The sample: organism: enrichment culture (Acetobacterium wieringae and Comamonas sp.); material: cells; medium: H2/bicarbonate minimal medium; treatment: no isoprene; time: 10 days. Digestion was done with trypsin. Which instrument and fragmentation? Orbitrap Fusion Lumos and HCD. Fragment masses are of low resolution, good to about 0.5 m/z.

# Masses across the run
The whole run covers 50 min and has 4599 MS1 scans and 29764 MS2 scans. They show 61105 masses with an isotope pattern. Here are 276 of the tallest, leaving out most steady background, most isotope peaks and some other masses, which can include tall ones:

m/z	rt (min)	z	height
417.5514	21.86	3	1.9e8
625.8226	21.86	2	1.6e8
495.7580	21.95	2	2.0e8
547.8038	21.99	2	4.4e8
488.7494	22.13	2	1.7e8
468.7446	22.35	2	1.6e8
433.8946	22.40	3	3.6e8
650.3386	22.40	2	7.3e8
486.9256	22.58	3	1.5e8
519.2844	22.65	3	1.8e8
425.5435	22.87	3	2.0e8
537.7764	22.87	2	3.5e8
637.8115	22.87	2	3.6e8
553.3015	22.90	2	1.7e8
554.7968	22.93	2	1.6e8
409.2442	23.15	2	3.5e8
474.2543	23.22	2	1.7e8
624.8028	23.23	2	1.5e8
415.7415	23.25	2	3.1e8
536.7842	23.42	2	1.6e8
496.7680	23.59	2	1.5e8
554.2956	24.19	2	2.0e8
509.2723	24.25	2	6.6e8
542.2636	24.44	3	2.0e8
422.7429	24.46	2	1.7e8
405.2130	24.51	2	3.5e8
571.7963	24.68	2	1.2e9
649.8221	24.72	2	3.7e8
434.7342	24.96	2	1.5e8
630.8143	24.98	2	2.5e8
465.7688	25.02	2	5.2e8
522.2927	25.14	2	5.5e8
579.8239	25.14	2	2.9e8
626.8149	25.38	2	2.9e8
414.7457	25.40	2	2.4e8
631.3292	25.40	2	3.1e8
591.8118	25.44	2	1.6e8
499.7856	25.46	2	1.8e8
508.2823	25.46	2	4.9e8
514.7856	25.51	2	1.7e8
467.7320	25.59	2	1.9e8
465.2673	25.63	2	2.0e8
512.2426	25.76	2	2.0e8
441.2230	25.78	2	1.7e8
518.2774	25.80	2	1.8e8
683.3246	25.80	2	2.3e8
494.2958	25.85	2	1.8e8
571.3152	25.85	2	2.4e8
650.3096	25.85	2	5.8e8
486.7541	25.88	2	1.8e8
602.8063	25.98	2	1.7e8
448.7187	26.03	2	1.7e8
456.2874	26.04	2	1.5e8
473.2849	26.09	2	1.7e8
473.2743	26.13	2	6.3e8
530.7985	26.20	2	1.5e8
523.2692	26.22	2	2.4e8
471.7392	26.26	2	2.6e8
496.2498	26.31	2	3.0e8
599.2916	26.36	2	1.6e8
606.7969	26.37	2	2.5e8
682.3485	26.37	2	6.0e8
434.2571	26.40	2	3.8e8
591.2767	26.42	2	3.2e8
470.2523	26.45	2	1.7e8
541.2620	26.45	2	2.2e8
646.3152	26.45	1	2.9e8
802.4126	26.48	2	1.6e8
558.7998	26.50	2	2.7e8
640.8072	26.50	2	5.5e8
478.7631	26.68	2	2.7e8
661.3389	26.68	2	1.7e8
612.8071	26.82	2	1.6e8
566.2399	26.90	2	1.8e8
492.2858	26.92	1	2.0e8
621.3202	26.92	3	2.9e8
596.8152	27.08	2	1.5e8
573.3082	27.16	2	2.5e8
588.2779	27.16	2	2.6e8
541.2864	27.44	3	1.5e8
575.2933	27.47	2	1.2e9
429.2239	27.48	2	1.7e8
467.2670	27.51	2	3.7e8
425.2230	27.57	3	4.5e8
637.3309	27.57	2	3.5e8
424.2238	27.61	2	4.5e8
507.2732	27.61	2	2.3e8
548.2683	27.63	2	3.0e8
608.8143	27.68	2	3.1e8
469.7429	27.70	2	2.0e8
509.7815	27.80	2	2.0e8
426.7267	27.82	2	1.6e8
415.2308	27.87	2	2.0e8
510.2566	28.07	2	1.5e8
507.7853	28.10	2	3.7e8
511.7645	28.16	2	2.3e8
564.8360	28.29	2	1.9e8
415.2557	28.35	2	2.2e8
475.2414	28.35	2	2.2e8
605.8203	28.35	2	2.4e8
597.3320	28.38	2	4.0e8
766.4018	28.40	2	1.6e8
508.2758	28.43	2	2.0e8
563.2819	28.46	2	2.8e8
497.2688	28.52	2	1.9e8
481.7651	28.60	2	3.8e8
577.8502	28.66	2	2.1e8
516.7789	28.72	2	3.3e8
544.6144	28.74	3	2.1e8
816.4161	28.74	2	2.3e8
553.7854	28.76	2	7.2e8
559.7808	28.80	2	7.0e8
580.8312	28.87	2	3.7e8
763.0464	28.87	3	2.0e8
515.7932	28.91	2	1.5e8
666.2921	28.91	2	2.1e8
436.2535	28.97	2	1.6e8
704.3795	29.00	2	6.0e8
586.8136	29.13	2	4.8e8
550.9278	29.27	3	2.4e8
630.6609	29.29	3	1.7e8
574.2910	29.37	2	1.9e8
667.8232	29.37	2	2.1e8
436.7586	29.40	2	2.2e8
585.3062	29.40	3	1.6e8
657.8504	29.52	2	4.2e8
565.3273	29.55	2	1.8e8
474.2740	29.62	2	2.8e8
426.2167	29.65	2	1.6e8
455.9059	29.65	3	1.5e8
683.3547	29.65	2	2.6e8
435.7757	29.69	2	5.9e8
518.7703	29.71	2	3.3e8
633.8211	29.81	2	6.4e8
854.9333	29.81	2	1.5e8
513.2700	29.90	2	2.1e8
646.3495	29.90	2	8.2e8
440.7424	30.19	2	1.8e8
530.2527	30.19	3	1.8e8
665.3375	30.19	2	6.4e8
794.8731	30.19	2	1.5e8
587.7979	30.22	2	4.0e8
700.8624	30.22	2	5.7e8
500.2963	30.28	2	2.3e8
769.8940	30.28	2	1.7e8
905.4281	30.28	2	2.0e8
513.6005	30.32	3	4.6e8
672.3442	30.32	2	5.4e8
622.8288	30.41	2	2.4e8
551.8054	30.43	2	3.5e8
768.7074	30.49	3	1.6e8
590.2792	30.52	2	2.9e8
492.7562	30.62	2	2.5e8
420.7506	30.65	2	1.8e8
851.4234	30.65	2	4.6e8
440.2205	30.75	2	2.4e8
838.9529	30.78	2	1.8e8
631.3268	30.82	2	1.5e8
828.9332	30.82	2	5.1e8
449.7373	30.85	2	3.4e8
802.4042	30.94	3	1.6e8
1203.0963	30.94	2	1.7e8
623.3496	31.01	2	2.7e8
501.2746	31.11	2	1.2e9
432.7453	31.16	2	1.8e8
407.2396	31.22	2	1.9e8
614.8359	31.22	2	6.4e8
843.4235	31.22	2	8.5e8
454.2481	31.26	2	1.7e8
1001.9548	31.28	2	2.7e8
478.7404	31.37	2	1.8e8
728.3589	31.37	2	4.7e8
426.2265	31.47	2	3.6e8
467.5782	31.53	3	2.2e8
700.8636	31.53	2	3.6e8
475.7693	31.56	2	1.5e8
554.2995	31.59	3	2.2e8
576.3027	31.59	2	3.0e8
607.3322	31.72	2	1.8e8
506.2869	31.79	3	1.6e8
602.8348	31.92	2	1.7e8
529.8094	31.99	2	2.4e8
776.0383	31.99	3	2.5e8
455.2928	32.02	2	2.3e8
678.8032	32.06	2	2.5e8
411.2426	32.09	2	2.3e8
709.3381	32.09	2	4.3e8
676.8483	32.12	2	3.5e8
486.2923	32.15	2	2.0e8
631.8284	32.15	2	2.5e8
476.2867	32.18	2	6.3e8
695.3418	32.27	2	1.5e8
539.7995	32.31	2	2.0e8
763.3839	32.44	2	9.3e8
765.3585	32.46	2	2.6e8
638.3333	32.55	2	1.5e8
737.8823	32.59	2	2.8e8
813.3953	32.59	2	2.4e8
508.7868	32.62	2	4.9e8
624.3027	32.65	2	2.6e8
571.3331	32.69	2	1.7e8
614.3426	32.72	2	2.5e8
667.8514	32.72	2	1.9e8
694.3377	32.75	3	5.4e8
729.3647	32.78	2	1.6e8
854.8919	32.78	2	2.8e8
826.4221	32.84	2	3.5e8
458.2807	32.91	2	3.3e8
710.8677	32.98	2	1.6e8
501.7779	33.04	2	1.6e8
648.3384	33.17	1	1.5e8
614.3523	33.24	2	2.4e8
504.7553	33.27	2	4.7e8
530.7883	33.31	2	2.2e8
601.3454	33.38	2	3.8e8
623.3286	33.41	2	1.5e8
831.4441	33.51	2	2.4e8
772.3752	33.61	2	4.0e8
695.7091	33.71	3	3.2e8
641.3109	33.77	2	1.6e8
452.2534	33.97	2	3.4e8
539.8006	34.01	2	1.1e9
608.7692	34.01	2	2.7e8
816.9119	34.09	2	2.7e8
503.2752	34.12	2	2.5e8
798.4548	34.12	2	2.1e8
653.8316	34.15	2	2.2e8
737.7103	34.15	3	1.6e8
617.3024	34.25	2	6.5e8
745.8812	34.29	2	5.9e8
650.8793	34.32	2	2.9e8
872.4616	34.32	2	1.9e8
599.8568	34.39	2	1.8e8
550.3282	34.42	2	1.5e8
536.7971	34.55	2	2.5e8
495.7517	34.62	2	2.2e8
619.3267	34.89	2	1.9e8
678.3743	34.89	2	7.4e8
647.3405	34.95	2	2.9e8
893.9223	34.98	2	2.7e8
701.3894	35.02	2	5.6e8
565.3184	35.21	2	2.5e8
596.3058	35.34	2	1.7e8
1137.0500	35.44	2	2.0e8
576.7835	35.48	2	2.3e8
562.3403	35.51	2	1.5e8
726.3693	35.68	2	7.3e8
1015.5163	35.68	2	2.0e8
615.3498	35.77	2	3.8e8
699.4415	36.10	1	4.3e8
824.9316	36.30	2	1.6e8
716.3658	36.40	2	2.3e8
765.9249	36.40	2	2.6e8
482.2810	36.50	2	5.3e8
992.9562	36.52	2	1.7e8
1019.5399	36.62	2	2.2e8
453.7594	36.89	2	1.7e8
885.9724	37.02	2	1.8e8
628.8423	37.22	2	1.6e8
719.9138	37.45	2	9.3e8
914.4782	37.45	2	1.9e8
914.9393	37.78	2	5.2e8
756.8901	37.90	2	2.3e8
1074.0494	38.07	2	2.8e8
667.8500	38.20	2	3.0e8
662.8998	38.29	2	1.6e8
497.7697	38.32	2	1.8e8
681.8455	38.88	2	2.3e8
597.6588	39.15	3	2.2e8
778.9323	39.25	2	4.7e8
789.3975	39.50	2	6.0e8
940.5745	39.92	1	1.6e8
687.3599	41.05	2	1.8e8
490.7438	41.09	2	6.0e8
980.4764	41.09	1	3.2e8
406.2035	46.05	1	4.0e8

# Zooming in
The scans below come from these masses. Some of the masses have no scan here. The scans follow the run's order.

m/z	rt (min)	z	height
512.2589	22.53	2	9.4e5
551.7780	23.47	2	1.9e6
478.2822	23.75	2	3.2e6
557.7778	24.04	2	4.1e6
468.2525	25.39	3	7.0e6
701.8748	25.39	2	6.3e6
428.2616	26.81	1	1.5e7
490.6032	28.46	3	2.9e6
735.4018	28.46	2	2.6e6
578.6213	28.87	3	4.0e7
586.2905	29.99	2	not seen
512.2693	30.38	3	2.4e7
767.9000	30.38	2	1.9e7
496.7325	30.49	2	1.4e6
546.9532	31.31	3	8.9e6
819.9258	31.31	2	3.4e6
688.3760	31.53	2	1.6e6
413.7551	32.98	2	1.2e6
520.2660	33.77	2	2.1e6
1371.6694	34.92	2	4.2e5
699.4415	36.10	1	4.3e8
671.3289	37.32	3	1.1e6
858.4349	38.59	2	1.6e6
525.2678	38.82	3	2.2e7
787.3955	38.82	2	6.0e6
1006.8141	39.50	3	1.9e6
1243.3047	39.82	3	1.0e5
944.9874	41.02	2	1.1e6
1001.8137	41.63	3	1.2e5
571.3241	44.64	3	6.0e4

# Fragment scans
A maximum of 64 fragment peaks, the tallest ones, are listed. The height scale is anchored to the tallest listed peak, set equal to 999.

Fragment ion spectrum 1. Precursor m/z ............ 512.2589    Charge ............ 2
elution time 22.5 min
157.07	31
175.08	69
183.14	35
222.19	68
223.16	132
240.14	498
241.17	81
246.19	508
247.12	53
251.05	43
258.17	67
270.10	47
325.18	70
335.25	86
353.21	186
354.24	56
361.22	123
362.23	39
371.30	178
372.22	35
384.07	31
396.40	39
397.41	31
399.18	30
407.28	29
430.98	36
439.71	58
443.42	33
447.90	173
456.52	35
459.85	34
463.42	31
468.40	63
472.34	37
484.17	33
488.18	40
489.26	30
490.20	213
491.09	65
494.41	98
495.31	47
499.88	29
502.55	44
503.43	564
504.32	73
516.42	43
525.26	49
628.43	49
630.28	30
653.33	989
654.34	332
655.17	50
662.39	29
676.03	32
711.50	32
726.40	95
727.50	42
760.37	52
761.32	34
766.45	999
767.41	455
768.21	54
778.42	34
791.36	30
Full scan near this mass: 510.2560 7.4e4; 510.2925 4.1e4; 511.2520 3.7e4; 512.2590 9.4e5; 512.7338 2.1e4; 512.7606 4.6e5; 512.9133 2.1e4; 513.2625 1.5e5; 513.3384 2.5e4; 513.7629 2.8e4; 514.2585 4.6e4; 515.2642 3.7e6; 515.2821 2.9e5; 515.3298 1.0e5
Suggested sequence: EKIYEDAR
Confidence: 99%
Lower-ranked matches: n/a
Fragment matches: y1 (175.08), y2 (246.19), y3 (361.22), y4 (490.20), y5 (653.33), y6 (766.45), y7(2+) (447.90), b2 (258.17), b3 (371.30), b6 (778.42), y4-H2O (472.34), b2-H2O (240.14), b3-H2O (353.21), b6-H2O (760.37), precursor-H2O(2+) (503.43), y3+i (362.23), b3+i (372.22), y4+i (491.09), y5+i (654.34), y6+i (767.41)

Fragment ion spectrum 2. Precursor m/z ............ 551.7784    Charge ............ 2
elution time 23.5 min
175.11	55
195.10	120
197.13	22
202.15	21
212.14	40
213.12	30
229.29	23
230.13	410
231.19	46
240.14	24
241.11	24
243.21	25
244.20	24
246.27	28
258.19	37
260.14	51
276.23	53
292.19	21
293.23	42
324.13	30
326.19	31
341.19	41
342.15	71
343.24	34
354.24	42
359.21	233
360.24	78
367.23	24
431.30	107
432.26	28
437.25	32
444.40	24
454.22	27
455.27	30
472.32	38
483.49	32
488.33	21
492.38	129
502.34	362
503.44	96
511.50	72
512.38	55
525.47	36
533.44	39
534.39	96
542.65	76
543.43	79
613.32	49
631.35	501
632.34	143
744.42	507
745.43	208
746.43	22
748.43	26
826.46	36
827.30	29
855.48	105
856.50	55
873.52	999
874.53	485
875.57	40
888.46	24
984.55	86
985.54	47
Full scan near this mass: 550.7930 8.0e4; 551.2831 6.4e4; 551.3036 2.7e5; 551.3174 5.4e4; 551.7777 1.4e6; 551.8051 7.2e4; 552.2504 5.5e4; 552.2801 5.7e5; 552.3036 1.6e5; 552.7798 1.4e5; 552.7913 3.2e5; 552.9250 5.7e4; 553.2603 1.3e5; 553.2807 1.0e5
Suggested sequence: TQELEAANAR
Confidence: 99%
Lower-ranked matches: n/a
Fragment matches: y1 (175.11), y2 (246.27), y3 (360.24), y4 (431.30), y5 (502.34), y6 (631.35), y7 (744.42), y8 (873.52), y8(2+) (437.25), b2 (230.13), b3 (359.21), b4 (472.32), y6-H2O (613.32), y8-H2O (855.48), y9-NH3 (984.55), y9-H2O(2+) (492.38), b2-H2O (212.14), b3-H2O (341.19), b4-H2O (454.22), b4-NH3 (455.27), a2 (202.15), y4+i (432.26), y5+i (503.44), y6+i (632.34), y7+i (745.43), y8+i (874.53), y9-NH3+i (985.54)

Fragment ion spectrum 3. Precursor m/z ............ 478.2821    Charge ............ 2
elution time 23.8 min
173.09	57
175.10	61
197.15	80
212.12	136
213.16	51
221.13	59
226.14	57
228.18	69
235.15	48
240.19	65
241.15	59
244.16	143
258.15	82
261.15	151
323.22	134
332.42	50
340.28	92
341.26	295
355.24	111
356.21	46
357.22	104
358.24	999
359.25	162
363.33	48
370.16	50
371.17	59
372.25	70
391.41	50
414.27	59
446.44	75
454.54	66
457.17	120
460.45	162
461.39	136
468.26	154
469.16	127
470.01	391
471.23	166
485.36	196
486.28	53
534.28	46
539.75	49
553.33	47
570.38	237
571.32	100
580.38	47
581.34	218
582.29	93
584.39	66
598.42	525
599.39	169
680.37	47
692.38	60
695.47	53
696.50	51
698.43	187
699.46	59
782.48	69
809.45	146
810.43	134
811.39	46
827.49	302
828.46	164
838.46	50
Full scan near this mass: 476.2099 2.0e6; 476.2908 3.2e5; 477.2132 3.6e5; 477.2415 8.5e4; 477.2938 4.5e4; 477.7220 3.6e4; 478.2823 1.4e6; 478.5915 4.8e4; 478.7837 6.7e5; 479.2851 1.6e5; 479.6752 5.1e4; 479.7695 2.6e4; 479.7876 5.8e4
Suggested sequence: KENIIPNK
Confidence: 98%
Lower-ranked matches: n/a
Fragment matches: y2 (261.15), y3 (358.24), y5 (584.39), y6 (698.43), y7 (827.49), y7(2+) (414.27), b2 (258.15), b3 (372.25), b4 (485.36), b5 (598.42), b6 (695.47), b7 (809.45), y2-NH3 (244.16), y3-H2O (340.28), b2-H2O (240.19), b3-NH3 (355.24), b4-NH3 (468.26), b5-H2O (580.38), b5-NH3 (581.34), a5 (570.38), y3+i (359.25), b4+i (486.28), b5-NH3+i (582.29), b5+i (599.39), y6+i (699.46), y7+i (828.46)

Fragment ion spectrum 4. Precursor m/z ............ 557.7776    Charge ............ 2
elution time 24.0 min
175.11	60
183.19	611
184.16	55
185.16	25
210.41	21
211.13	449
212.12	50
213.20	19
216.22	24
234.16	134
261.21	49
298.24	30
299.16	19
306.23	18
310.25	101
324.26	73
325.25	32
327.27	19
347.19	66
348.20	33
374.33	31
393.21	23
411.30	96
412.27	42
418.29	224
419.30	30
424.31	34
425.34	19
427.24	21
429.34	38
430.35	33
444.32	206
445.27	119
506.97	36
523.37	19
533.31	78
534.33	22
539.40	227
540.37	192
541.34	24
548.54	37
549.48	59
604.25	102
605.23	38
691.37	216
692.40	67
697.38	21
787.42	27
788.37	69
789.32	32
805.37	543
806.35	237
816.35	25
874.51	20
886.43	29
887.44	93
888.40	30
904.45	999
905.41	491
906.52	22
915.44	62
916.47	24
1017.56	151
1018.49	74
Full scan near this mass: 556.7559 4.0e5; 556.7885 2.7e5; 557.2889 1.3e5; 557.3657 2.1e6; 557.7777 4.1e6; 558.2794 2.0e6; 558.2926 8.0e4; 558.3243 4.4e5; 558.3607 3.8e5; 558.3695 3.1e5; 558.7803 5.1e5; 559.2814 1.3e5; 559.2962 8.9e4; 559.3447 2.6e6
Suggested sequence: PIVNSADAGDR
Confidence: 99%
Lower-ranked matches: n/a
Fragment matches: y1 (175.11), y3 (347.19), y4 (418.29), y5 (533.31), y6 (604.25), y7 (691.37), y8 (805.37), y9 (904.45), y10 (1017.56), b2 (211.13), b3 (310.25), b4 (424.31), b7 (697.38), y8-H2O (787.42), y8-NH3 (788.37), y9-H2O (886.43), y9-NH3 (887.44), a2 (183.19), y4+i (419.30), y5+i (534.33), y6+i (605.23), y7+i (692.40), y8-NH3+i (789.32), y8+i (806.35), y9-NH3+i (888.40), y9+i (905.41), y10+i (1018.49)

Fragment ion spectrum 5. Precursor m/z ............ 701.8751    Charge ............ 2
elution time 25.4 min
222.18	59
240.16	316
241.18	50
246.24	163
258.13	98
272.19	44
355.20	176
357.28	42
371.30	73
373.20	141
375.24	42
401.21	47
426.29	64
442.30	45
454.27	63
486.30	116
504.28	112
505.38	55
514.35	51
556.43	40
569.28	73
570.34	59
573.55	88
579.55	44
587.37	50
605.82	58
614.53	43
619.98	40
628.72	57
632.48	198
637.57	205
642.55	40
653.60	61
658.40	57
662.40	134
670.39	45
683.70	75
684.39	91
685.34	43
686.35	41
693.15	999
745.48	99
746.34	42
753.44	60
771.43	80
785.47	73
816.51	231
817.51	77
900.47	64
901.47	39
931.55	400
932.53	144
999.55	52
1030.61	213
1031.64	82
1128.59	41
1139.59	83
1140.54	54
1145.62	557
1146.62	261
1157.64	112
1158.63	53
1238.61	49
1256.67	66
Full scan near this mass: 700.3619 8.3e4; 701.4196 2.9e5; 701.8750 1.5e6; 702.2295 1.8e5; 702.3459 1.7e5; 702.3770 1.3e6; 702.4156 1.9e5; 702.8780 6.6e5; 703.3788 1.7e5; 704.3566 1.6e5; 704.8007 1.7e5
Suggested sequence: EKDVDALKEEVK
Confidence: 99%
Lower-ranked matches: n/a
Fragment matches: y2 (246.24), y3 (375.24), y4 (504.28), y5 (632.48), y6 (745.48), y7 (816.51), y8 (931.55), y9 (1030.61), y10 (1145.62), y10(2+) (573.55), y11(2+) (637.57), b2 (258.13), b3 (373.20), b5 (587.37), b6 (658.40), b7 (771.43), b10 (1157.64), y3-H2O (357.28), y4-H2O (486.30), y10-NH3 (1128.59), b2-H2O (240.16), b3-H2O (355.20), b4-H2O (454.27), b5-H2O (569.28), b7-H2O (753.44), b10-H2O (1139.59), b11-H2O (1238.61), precursor-H2O(2+) (693.15), y6+i (746.34), y7+i (817.51), y8+i (932.53), y9+i (1031.64), y10+i (1146.62), b10+i (1158.63)

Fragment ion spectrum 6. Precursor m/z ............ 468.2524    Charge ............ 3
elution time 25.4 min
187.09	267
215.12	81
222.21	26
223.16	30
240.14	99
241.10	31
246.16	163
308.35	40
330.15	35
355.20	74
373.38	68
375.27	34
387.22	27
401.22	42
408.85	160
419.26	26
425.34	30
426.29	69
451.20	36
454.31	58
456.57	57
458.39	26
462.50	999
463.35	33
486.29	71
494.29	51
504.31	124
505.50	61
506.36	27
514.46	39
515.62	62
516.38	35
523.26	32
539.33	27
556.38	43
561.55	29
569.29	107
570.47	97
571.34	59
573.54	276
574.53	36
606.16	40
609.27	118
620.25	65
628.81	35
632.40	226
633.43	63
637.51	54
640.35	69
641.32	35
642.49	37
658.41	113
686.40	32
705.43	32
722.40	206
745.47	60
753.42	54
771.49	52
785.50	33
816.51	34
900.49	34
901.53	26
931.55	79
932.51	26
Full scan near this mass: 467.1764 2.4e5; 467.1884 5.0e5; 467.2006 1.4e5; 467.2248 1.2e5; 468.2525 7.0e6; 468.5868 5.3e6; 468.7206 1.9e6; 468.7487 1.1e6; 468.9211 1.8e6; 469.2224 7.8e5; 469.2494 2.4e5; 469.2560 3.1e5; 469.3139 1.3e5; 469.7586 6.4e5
The same neutral mass as scan 5, at another charge and at about the same time. Shared peaks include scan 5's y3, y4, y5, y6, y7, y8, y10(2+) and y11(2+).
Suggested sequence: EKDVDALKEEVK
Confidence: 99%
Lower-ranked matches: n/a
Fragment matches: y2 (246.16), y3 (375.27), y4 (504.31), y5 (632.40), y6 (745.47), y7 (816.51), y7(2+) (408.85), y8 (931.55), y10(2+) (573.54), y11(2+) (637.51), b3(2+) (187.09), b6 (658.41), b7 (771.49), y4-H2O (486.29), b2-H2O (240.14), b3-H2O (355.20), b4-H2O (454.31), b5-H2O (569.29), b6-H2O (640.35), b7-H2O (753.42), precursor-H2O(3+) (462.50), y5+i (633.43), y8+i (932.51)

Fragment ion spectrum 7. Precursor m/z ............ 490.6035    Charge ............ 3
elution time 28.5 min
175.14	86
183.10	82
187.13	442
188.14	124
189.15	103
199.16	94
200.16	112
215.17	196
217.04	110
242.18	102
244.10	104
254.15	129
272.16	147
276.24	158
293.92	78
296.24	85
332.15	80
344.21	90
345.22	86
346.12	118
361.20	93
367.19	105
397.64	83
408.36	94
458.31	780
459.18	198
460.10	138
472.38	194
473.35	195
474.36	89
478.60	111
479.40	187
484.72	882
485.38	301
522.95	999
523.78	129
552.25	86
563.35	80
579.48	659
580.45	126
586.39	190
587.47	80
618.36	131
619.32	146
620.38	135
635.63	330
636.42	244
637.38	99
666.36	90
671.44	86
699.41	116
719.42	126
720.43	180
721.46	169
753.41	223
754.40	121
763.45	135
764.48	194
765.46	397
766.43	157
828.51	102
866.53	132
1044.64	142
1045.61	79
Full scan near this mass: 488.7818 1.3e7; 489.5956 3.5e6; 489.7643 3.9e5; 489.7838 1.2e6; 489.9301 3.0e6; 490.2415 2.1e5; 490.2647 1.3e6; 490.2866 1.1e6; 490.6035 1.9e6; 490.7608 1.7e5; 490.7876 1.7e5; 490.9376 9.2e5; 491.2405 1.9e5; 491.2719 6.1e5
Suggested sequence: QAIISEELKPGER
Confidence: 99%
Lower-ranked matches: n/a
Fragment matches: y1 (175.14), y3 (361.20), y4 (458.31), y5 (586.39), y5(2+) (293.92), y6 (699.41), y7 (828.51), y8(2+) (479.40), y9 (1044.64), y9(2+) (522.95), y10(2+) (579.48), y11(2+) (635.63), y12(2+) (671.44), b2 (200.16), y3-NH3 (344.21), b2-NH3 (183.10), b3-NH3 (296.24), b4-H2O (408.36), precursor-H2O(3+) (484.72), y4+i (459.18), y5+i (587.47), y9+i (1045.61)

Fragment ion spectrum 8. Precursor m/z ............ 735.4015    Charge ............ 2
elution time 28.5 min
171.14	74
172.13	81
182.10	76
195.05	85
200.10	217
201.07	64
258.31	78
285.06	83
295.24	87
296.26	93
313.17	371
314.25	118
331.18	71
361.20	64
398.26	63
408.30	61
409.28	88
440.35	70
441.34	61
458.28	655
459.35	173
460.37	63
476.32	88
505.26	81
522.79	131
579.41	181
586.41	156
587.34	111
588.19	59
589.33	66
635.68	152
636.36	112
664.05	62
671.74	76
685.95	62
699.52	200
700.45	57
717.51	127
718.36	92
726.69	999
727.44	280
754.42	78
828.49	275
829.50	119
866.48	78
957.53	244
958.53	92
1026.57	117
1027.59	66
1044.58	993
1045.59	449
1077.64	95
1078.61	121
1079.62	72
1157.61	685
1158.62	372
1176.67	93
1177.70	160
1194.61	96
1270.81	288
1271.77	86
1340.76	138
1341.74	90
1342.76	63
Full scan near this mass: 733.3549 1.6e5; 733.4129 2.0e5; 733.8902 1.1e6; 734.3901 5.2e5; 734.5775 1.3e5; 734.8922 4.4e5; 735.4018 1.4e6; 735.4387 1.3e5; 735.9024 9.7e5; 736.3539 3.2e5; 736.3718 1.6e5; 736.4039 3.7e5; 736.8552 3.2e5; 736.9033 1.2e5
The same neutral mass as scan 7, at another charge and at about the same time. Recurring here: that scan's y3, y4, y5, y6, y7, y9, y9(2+) and y10(2+).
Suggested sequence: QAIISEELKPGER
Confidence: 99%
Lower-ranked matches: n/a
Fragment matches: y3 (361.20), y4 (458.28), y5 (586.41), y6 (699.52), y7 (828.49), y8 (957.53), y9 (1044.58), y9(2+) (522.79), y10 (1157.61), y10(2+) (579.41), y11 (1270.81), y12 (1341.74), b2 (200.10), b3 (313.17), y4-H2O (440.35), y9-H2O (1026.57), b2-H2O (182.10), b3-H2O (295.24), b3-NH3 (296.26), b4-H2O (408.30), b4-NH3 (409.28), b7-NH3 (754.42), b8-H2O (866.48), a2 (172.13), a4 (398.26), precursor-H2O(2+) (726.69), y4+i (459.35), y6+i (700.45), y7+i (829.50), y8+i (958.53), y9+i (1045.59), y10+i (1158.62), y11+i (1271.77), y12+i (1342.76)

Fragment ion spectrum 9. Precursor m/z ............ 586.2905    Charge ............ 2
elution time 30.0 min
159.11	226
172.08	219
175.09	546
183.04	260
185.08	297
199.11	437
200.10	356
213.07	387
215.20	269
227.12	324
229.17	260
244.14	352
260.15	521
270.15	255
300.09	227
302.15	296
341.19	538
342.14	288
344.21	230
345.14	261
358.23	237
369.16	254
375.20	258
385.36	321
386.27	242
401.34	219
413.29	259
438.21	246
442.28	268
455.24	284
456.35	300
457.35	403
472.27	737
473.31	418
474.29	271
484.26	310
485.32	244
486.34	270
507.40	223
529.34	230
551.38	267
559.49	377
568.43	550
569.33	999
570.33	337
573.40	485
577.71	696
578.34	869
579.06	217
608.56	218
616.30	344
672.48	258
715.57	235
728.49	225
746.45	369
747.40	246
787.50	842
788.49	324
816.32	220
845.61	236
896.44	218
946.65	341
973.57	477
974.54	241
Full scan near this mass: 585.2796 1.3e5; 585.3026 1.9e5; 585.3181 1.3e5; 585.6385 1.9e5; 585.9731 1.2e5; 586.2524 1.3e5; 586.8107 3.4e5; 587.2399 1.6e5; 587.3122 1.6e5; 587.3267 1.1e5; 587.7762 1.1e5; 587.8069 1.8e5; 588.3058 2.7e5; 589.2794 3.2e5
Suggested sequence: unidentified

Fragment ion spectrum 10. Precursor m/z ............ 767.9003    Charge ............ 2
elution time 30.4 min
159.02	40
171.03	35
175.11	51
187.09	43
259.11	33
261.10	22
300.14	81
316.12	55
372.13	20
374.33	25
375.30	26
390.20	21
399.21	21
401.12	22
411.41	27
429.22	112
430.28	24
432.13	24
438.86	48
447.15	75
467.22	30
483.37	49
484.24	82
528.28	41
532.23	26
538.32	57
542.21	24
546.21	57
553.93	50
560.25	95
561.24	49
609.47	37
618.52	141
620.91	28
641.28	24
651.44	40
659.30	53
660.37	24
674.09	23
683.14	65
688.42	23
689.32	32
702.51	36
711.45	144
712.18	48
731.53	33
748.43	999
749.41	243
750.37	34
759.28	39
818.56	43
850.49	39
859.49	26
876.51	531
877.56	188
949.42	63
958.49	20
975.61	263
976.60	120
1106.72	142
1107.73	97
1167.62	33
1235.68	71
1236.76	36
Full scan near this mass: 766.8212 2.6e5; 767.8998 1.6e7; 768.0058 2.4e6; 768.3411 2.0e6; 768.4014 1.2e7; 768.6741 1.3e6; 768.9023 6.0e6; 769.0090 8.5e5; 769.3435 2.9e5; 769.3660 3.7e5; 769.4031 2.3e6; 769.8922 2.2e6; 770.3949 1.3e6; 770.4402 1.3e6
Suggested sequence: LGEEMVKPIYAER
Confidence: 99%
Lower-ranked matches: n/a
Fragment matches: y1 (175.11), y3 (375.30), y4 (538.32), y5 (651.44), y6 (748.43), y7 (876.51), y7(2+) (438.86), y8 (975.61), y9 (1106.72), y9(2+) (553.93), y10 (1235.68), y10(2+) (618.52), y12(2+) (711.45), b2 (171.03), b3 (300.14), b4 (429.22), b5 (560.25), b6 (659.30), y7-NH3 (859.49), y8-NH3 (958.49), b5-H2O (542.21), b6-H2O (641.28), a5 (532.23), b4+i (430.28), b6+i (660.37), y6+i (749.41), y7+i (877.56), y8+i (976.60), y9+i (1107.73), y10+i (1236.76)

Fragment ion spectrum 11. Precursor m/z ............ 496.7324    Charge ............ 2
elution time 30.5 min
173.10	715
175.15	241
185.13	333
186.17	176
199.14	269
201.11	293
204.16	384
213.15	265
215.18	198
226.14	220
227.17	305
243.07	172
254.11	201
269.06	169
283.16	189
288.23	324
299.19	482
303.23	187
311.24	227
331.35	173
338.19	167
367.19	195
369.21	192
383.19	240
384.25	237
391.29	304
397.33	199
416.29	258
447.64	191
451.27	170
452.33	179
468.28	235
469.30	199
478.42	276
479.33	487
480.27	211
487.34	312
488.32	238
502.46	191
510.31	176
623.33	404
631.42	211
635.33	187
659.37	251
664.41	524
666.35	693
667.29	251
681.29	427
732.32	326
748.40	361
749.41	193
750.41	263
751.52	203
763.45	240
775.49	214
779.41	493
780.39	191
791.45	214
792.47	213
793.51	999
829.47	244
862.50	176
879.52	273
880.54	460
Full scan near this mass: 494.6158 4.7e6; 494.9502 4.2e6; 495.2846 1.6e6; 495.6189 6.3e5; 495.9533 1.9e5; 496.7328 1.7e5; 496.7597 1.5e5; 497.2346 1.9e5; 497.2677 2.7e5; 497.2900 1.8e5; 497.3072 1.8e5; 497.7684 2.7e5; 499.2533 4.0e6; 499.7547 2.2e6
Suggested sequence: unidentified

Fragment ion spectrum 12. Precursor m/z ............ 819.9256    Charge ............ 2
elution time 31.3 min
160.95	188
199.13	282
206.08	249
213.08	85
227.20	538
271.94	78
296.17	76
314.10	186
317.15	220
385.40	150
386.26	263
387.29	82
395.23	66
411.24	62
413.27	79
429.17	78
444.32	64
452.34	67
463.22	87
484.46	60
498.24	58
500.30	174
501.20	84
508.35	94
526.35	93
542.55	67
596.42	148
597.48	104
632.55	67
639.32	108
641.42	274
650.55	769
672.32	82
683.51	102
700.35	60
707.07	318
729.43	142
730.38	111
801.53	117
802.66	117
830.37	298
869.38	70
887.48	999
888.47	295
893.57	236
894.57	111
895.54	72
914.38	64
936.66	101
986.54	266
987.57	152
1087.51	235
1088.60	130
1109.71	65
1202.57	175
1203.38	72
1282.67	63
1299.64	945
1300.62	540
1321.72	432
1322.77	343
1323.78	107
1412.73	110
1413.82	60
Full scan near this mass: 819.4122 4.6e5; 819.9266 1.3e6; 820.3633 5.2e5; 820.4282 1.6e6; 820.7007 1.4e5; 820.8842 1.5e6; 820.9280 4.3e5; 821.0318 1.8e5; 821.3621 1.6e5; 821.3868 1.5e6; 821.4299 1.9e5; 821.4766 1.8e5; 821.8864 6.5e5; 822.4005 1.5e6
Suggested sequence: LLLPDTVGTGGDSHTR
Confidence: 99%
Lower-ranked matches: n/a
Fragment matches: y3 (413.27), y4 (500.30), y6 (672.32), y7 (729.43), y8 (830.37), y9 (887.48), y9(2+) (444.32), y10 (986.54), y11 (1087.51), y12 (1202.57), y13 (1299.64), y13(2+) (650.55), y14 (1412.73), y14(2+) (707.07), b2 (227.20), y3-H2O (395.23), y9-H2O (869.38), y13-NH3 (1282.67), y13-H2O(2+) (641.42), a2 (199.13), y9+i (888.47), y10+i (987.57), y11+i (1088.60), y12+i (1203.38), y13+i (1300.62), y14+i (1413.82)

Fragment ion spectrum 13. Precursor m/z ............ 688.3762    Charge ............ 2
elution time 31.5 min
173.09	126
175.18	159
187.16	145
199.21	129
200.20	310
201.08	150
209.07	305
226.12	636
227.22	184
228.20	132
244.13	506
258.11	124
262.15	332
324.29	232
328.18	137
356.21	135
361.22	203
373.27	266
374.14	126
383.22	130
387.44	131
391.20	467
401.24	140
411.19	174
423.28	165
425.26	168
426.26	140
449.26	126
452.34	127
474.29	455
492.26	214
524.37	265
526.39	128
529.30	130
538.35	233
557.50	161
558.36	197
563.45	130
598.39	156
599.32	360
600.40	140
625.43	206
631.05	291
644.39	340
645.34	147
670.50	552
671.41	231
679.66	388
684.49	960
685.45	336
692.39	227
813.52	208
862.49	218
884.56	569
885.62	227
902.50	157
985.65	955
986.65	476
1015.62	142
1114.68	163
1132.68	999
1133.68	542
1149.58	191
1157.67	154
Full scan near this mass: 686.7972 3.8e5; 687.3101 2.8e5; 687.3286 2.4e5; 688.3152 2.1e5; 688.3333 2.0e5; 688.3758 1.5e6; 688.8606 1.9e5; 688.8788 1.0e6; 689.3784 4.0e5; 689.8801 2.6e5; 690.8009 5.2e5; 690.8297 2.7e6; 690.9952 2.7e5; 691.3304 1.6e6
Suggested sequence: DKFTAEPILVDK
Confidence: 99%
Lower-ranked matches: n/a
Fragment matches: y2 (262.15), y3 (361.22), y4 (474.29), y6 (684.49), y7 (813.52), y8 (884.56), y9 (985.65), y10 (1132.68), y11(2+) (631.05), b2 (244.13), b3 (391.20), b4 (492.26), b5 (563.45), b6 (692.39), b8 (902.50), b9 (1015.62), b10 (1114.68), b2-H2O (226.12), b3-H2O (373.27), precursor-H2O(2+) (679.66), y6+i (685.45), y8+i (885.62), y9+i (986.65), y10+i (1133.68)

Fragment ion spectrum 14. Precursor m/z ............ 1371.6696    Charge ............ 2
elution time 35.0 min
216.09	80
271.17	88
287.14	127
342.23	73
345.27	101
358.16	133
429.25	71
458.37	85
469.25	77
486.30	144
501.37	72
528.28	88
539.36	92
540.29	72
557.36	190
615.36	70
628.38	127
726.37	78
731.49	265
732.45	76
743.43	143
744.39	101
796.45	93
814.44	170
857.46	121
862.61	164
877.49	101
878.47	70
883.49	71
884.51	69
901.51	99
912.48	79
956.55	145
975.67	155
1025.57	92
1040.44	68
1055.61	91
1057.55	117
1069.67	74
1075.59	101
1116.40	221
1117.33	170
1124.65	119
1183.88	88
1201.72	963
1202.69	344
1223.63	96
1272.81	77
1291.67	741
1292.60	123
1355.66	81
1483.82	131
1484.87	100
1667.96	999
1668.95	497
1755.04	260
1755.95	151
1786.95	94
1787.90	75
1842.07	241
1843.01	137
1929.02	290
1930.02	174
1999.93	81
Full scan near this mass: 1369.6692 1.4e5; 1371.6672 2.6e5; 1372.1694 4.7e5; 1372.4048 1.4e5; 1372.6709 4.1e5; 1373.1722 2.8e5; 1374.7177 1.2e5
Suggested sequence: SQAAQAADASSSP[+15.9949]ANPAPELMGSEIVVK
Confidence: 90%
Lower-ranked matches: n/a
Fragment matches: y3 (345.27), y4 (458.37), y7 (731.49), y8 (862.61), y9 (975.67), y11 (1201.72), y12 (1272.81), y14 (1483.82), y16 (1667.96), y17 (1755.04), y18 (1842.07), y19 (1929.02), y20 (1999.93), b2 (216.09), b3 (287.14), b4 (358.16), b5 (486.30), b6 (557.36), b7 (628.38), b8 (743.43), b9 (814.44), b10 (901.51), b12 (1075.59), y18-H2O(2+) (912.48), b5-NH3 (469.25), b6-H2O (539.36), b8-NH3 (726.37), b9-H2O (796.45), b10-H2O (883.49), b12-H2O (1057.55), b15-H2O (1355.66), y7+i (732.45), y11+i (1202.69), y14+i (1484.87), y16+i (1668.95), y17+i (1755.95), y18+i (1843.01), y19+i (1930.02)

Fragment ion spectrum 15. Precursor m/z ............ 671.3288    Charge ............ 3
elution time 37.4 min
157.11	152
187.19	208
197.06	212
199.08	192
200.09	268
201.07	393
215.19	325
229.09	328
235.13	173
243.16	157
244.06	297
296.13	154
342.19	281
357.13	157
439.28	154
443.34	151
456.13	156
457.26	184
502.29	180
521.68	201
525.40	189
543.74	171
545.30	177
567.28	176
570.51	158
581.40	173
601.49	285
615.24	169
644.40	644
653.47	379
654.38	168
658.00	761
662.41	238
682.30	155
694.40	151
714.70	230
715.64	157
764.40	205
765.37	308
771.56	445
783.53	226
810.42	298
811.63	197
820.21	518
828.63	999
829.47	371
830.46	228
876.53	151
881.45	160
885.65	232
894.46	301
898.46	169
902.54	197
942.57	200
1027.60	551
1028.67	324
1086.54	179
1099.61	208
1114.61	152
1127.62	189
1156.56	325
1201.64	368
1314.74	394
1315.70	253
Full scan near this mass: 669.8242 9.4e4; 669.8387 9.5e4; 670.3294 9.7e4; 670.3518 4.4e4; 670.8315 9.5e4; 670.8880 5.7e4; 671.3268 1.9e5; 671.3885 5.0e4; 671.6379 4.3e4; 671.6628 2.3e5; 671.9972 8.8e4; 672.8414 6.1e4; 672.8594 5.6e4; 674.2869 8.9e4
Suggested sequence: GADINNILDFEKDYASAR
Confidence: 99%
Lower-ranked matches: n/a
Fragment matches: y5 (567.28), y6 (682.30), y7 (810.42), y9 (1086.54), y9(2+) (543.74), y10 (1201.64), y10(2+) (601.49), y11 (1314.74), y11(2+) (658.00), y11(3+) (439.28), y13(2+) (771.56), y14(2+) (828.63), y16(2+) (942.57), b3 (244.06), b4 (357.13), y1-H2O (157.11), y12(2+) or b13-H2O(2+) (714.70), y11+i (1315.70)

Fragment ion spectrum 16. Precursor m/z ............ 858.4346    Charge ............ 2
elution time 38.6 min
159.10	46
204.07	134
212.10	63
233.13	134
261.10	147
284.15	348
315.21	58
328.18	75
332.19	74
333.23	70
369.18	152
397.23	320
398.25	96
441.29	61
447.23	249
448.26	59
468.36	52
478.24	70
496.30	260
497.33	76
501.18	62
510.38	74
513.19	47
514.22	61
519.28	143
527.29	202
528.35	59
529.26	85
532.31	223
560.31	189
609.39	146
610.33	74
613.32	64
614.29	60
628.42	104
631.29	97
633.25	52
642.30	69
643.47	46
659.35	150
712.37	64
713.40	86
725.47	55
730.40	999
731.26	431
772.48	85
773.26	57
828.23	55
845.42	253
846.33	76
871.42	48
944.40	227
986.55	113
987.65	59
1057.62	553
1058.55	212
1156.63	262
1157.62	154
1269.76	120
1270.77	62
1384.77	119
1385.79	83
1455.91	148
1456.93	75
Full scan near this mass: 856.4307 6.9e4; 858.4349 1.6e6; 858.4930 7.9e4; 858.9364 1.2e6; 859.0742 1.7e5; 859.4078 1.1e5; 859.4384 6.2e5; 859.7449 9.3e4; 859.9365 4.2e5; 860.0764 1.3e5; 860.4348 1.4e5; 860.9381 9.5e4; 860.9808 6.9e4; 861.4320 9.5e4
Suggested sequence: YPADLVLVDPNWEGK
Confidence: 99%
Lower-ranked matches: n/a
Fragment matches: y2 (204.07), y3 (333.23), y4 (519.28), y5 (633.25), y6 (730.40), y7 (845.42), y8 (944.40), y9 (1057.62), y9(2+) (529.26), y10 (1156.63), y11 (1269.76), y12 (1384.77), y13 (1455.91), b2 (261.10), b3 (332.19), b4 (447.23), b5 (560.31), b6 (659.35), b7 (772.48), b8 (871.42), b9 (986.55), y6-H2O (712.37), y6-NH3 (713.40), b6-NH3 (642.30), a2 (233.13), a5 (532.31), a6 (631.29), imm W (159.10), b4+i (448.26), y6+i (731.26), y7+i (846.33), b9+i (987.65), y9+i (1058.55), y10+i (1157.62), y11+i (1270.77), y12+i (1385.79), y13+i (1456.93)

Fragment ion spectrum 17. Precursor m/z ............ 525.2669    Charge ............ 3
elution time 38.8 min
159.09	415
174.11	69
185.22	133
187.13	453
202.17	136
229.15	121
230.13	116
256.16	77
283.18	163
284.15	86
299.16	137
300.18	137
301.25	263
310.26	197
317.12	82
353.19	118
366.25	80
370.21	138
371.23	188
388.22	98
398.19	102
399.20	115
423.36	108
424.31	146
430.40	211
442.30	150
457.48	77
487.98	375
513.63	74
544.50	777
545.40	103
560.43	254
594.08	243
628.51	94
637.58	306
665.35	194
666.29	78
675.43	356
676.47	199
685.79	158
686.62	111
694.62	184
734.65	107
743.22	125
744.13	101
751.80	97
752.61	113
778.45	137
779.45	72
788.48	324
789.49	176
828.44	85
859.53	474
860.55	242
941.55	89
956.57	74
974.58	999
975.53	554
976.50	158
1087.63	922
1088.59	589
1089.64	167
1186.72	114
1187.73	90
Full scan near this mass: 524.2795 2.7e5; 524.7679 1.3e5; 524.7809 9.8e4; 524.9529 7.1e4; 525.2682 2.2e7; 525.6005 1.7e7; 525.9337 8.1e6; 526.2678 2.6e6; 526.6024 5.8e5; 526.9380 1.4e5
Suggested sequence: ADNSVLDALDHLYK
Confidence: 99%
Lower-ranked matches: n/a
Fragment matches: y2 (310.26), y3 (423.36), y4 (560.43), y5 (675.43), y6 (788.48), y7 (859.53), y7(2+) (430.40), y8 (974.58), y8(2+) (487.98), y9 (1087.63), y9(2+) (544.50), y10 (1186.72), y10(2+) (594.08), y11(2+) (637.58), y12(2+) (694.62), y13(2+) (751.80), b2 (187.13), b3 (301.25), b4 (388.22), y8-H2O (956.57), y11-H2O(2+) (628.51), b3-H2O (283.18), b4-H2O (370.21), b4-NH3 (371.23), a2 (159.09), y5+i (676.47), y6+i (789.49), y7+i (860.55), y8+i (975.53), y9+i (1088.59), y10+i (1187.73)

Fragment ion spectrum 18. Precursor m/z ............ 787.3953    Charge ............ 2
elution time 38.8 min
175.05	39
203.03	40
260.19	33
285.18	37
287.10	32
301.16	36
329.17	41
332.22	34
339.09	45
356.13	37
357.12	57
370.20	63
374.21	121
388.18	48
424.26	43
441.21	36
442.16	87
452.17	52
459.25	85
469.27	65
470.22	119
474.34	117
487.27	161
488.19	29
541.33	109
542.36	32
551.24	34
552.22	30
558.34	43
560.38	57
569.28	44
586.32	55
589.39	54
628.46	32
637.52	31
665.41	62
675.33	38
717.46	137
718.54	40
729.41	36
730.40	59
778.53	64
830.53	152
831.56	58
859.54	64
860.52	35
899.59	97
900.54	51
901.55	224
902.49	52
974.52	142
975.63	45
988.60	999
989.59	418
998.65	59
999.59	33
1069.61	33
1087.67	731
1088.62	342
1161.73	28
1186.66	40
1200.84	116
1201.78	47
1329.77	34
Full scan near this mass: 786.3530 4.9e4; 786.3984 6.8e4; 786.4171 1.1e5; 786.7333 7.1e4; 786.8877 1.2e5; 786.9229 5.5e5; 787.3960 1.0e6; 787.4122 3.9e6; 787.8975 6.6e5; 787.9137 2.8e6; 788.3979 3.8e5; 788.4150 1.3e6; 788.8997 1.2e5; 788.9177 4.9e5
Same neutral mass as scan 17, at another charge and at about the same time. Recurring here: scan 17's b4, y4, y5, y7, y8, y9, y10 and y11(2+).
Suggested sequence: ADNSVLDALDHLYK
Confidence: 99%
Lower-ranked matches: n/a
Fragment matches: y4 (560.38), y5 (675.33), y7 (859.54), y8 (974.52), y9 (1087.67), y10 (1186.66), y11(2+) (637.52), b3 (301.16), b4 (388.18), b5 (487.27), b9 (899.59), y9-H2O (1069.61), b4-H2O (370.20), b5-H2O (469.27), b5-NH3 (470.22), a5 (459.25), precursor-H2O(2+) (778.53), b5+i (488.19), y7+i (860.52), b9+i (900.54), y8+i (975.63), y9+i (1088.62)

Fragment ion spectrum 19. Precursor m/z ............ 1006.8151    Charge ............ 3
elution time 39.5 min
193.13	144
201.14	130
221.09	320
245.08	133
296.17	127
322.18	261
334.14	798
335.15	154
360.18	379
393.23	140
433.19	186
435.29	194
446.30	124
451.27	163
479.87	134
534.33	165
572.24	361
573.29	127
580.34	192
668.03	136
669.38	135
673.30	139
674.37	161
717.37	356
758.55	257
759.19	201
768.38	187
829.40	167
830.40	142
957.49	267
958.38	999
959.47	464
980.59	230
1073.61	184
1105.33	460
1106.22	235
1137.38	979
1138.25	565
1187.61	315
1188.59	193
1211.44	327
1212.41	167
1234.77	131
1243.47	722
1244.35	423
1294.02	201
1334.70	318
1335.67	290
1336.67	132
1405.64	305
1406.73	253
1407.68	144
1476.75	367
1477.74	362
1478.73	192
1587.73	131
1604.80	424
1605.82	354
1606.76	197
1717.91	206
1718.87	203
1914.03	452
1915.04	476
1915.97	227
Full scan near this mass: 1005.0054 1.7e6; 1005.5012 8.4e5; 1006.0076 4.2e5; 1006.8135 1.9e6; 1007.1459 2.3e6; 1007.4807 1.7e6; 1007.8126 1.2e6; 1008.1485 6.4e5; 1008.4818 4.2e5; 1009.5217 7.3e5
Suggested sequence: GYIVTPDPM[+15.9949]DPVIQAAFNDGAIHEFER
Confidence: 99%
Lower-ranked matches: n/a
Fragment matches: y3 (451.27), y4 (580.34), y5 (717.37), y8 (958.38), y8(2+) (479.87), y9 (1073.61), y10 (1187.61), y11 (1334.70), y11(2+) (668.03), y12 (1405.64), y13 (1476.75), y14 (1604.80), y15 (1717.91), y17 (1914.03), y17(2+) (957.49), y20(2+) (1137.38), y20(3+) (758.55), y22(2+) (1243.47), y22(3+) (829.40), y23(2+) (1294.02), b2 (221.09), b3 (334.14), b4 (433.19), b5 (534.33), y14-NH3 (1587.73), a2 (193.13), y8+i (959.47), y10+i (1188.59), y11+i (1335.67), y12+i (1406.73), y13+i (1477.74), y14+i (1605.82), y15+i (1718.87), y17+i (1915.04)

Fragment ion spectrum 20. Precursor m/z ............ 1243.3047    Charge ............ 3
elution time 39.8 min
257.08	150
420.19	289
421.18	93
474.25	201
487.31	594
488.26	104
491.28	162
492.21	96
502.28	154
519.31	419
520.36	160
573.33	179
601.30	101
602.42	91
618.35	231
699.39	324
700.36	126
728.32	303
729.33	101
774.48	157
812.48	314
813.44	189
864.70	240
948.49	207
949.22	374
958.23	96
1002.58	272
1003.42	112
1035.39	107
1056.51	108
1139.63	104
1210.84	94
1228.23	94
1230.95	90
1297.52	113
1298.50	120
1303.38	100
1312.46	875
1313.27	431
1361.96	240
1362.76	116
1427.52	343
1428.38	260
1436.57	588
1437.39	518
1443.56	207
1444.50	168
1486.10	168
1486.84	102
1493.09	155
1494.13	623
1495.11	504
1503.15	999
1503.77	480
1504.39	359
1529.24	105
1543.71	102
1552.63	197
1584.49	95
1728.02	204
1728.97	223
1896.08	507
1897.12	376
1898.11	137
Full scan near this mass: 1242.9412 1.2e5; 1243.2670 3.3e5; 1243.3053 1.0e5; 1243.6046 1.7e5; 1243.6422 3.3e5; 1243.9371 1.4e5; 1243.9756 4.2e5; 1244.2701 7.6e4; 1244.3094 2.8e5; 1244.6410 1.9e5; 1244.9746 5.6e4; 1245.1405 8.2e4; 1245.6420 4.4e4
Suggested sequence: GSITSVQAVYVPADDLTDPAPATTFAHLDATTVLNR
Confidence: 90%
Lower-ranked matches: n/a
Fragment matches: y7 (774.48), y9 (1002.58), y10 (1139.63), y11 (1210.84), y16 (1728.02), y16(2+) (864.70), y18 (1896.08), y18(2+) (948.49), y20(2+) (1056.51), y23(2+) (1228.23), y25(2+) (1312.46), y26(2+) (1361.96), y27(2+) (1443.56), y28(2+) (1493.09), b15 (1503.77), y25-H2O(2+) (1303.38), b15-NH3 (1486.84), y9+i (1003.42), y16+i (1728.97), y18+i (1897.12)

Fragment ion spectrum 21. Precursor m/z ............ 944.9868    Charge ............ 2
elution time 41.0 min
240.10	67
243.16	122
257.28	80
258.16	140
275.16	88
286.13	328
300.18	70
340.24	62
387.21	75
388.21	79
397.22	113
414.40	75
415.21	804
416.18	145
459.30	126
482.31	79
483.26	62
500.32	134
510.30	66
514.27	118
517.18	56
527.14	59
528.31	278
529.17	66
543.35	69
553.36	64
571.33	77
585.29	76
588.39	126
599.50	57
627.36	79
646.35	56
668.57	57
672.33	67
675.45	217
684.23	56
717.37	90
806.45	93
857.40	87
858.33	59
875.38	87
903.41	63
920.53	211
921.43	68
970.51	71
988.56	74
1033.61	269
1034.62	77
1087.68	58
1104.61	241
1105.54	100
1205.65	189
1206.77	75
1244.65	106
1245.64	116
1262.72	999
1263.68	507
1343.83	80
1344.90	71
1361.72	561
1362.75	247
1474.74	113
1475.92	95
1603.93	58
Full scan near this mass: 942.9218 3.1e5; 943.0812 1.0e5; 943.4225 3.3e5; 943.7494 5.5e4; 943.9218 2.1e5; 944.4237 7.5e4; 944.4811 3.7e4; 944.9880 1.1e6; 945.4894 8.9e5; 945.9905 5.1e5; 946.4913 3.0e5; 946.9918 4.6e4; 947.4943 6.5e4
Suggested sequence: DGIEIVGTALNMSEAIQK
Confidence: 99%
Lower-ranked matches: n/a
Fragment matches: y2 (275.16), y3 (388.21), y4 (459.30), y5 (588.39), y6 (675.45), y7 (806.45), y8 (920.53), y9 (1033.61), y10 (1104.61), y11 (1205.65), y12 (1262.72), y13 (1361.72), y14 (1474.74), y15 (1603.93), b3 (286.13), b4 (415.21), b5 (528.31), b6 (627.36), y2-H2O (257.28), y5-NH3 (571.33), y8-NH3 (903.41), y10-NH3 (1087.68), y12-H2O (1244.65), y12-NH3 (1245.64), y13-H2O (1343.83), b4-H2O (397.22), b5-H2O (510.30), a4 (387.21), a5 (500.32), a6 (599.50), a3 or y2-NH3 (258.16), b4+i (416.18), b5+i (529.17), y8+i (921.43), y9+i (1034.62), y10+i (1105.54), y11+i (1206.77), y12+i (1263.68), y13-H2O+i (1344.90), y13+i (1362.75), y14+i (1475.92)

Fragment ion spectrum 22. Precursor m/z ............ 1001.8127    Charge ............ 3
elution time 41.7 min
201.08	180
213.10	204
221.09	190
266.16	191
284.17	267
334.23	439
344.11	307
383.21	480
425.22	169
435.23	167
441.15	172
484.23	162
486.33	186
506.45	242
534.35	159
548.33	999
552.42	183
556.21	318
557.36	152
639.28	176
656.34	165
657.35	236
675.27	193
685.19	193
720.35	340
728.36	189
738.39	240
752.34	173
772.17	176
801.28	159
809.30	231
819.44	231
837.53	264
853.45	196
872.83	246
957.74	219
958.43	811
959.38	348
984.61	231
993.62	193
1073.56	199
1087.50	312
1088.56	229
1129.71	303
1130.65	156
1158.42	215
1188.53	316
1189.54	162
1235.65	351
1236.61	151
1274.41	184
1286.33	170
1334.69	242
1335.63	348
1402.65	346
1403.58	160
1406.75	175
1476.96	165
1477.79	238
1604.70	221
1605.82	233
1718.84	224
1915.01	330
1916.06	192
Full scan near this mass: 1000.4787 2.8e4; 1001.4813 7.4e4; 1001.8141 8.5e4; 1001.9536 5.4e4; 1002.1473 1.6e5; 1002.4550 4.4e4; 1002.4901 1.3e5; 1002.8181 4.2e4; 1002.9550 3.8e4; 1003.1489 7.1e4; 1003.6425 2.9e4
Compared with scan 19, the neutral mass is about 15.01 Da lighter. Shared peaks include that scan's b2, b3, b5, y8 and y9. Shifted by that mass, divided by the ion's charge: scan 19's y20(2+) to 1129.71, y22(2+) to 1235.65, y23(2+) to 1286.33.
Suggested sequence: GYIVTPDPMDPVIQAAFN[+0.9840]DGAIHEFER
Confidence: 95%
Lower-ranked matches: n/a
Fragment matches: y8 (958.43), y9 (1073.56), y10 (1188.53), y11 (1335.63), y12 (1406.75), y13 (1477.79), y15 (1718.84), y17 (1915.01), y17(3+) (639.28), y20(2+) (1129.71), y22(2+) (1235.65), y23(2+) (1286.33), b2 (221.09), b3 (334.23), b5 (534.35), b21(2+) (1087.50), b7-H2O (728.36), y8+i (959.38), y10+i (1189.54), y17+i (1916.06)

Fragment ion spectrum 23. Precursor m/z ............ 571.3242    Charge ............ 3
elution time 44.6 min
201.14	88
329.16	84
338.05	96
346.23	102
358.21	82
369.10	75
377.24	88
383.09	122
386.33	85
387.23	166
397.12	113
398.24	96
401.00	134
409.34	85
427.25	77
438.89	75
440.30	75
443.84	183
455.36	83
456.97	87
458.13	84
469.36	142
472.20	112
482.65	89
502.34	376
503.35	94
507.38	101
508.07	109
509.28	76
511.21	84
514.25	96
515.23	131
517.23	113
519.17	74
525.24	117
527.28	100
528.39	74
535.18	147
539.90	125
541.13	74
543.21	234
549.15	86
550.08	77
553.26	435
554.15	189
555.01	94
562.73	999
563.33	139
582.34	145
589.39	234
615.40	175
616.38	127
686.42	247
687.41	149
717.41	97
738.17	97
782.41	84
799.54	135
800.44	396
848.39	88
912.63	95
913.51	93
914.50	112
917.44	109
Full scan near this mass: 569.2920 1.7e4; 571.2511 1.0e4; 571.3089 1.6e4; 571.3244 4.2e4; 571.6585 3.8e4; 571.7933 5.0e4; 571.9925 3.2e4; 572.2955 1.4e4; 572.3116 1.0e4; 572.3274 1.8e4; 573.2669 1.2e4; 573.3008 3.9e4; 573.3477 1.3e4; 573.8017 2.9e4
Suggested sequence: NAEATIAELLALGVQAK
Confidence: 90%
Lower-ranked matches: n/a
Fragment matches: y3 (346.23), y5 (502.34), y6 (615.40), y7 (686.42), y8 (799.54), y9 (912.63), y9(2+) (456.97), b8 (800.44), y2-NH3 (201.14), y4-H2O (427.25), b4-NH3 (369.10), b6-H2O (582.34), b8-H2O (782.41), a4 (358.21), y5+i (503.35)

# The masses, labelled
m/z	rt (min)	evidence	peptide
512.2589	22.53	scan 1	EKIYEDAR
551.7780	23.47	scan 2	TQELEAANAR
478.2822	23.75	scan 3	KENIIPNK
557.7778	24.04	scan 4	PIVNSADAGDR
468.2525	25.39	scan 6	EKDVDALKEEVK
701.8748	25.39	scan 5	EKDVDALKEEVK
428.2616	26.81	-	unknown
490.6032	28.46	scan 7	QAIISEELKPGER
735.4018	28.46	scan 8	QAIISEELKPGER
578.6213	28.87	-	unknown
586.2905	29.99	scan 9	unknown
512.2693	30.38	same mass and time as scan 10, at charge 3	LGEEMVKPIYAER
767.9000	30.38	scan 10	LGEEMVKPIYAER
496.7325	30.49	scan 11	unknown
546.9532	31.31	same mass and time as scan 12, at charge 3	LLLPDTVGTGGDSHTR
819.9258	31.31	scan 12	LLLPDTVGTGGDSHTR
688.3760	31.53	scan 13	DKFTAEPILVDK
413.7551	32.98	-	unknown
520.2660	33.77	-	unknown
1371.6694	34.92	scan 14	SQAAQAADASSSP[+15.9949]ANPAPELMGSEIVVK
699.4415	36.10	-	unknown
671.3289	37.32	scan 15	GADINNILDFEKDYASAR
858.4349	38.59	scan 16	YPADLVLVDPNWEGK
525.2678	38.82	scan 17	ADNSVLDALDHLYK
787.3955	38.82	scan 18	ADNSVLDALDHLYK
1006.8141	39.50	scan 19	GYIVTPDPM[+15.9949]DPVIQAAFNDGAIHEFER
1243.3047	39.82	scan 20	GSITSVQAVYVPADDLTDPAPATTFAHLDATTVLNR
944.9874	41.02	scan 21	DGIEIVGTALNMSEAIQK
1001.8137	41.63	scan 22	GYIVTPDPMDPVIQAAFN[+0.9840]DGAIHEFER
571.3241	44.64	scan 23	NAEATIAELLALGVQAK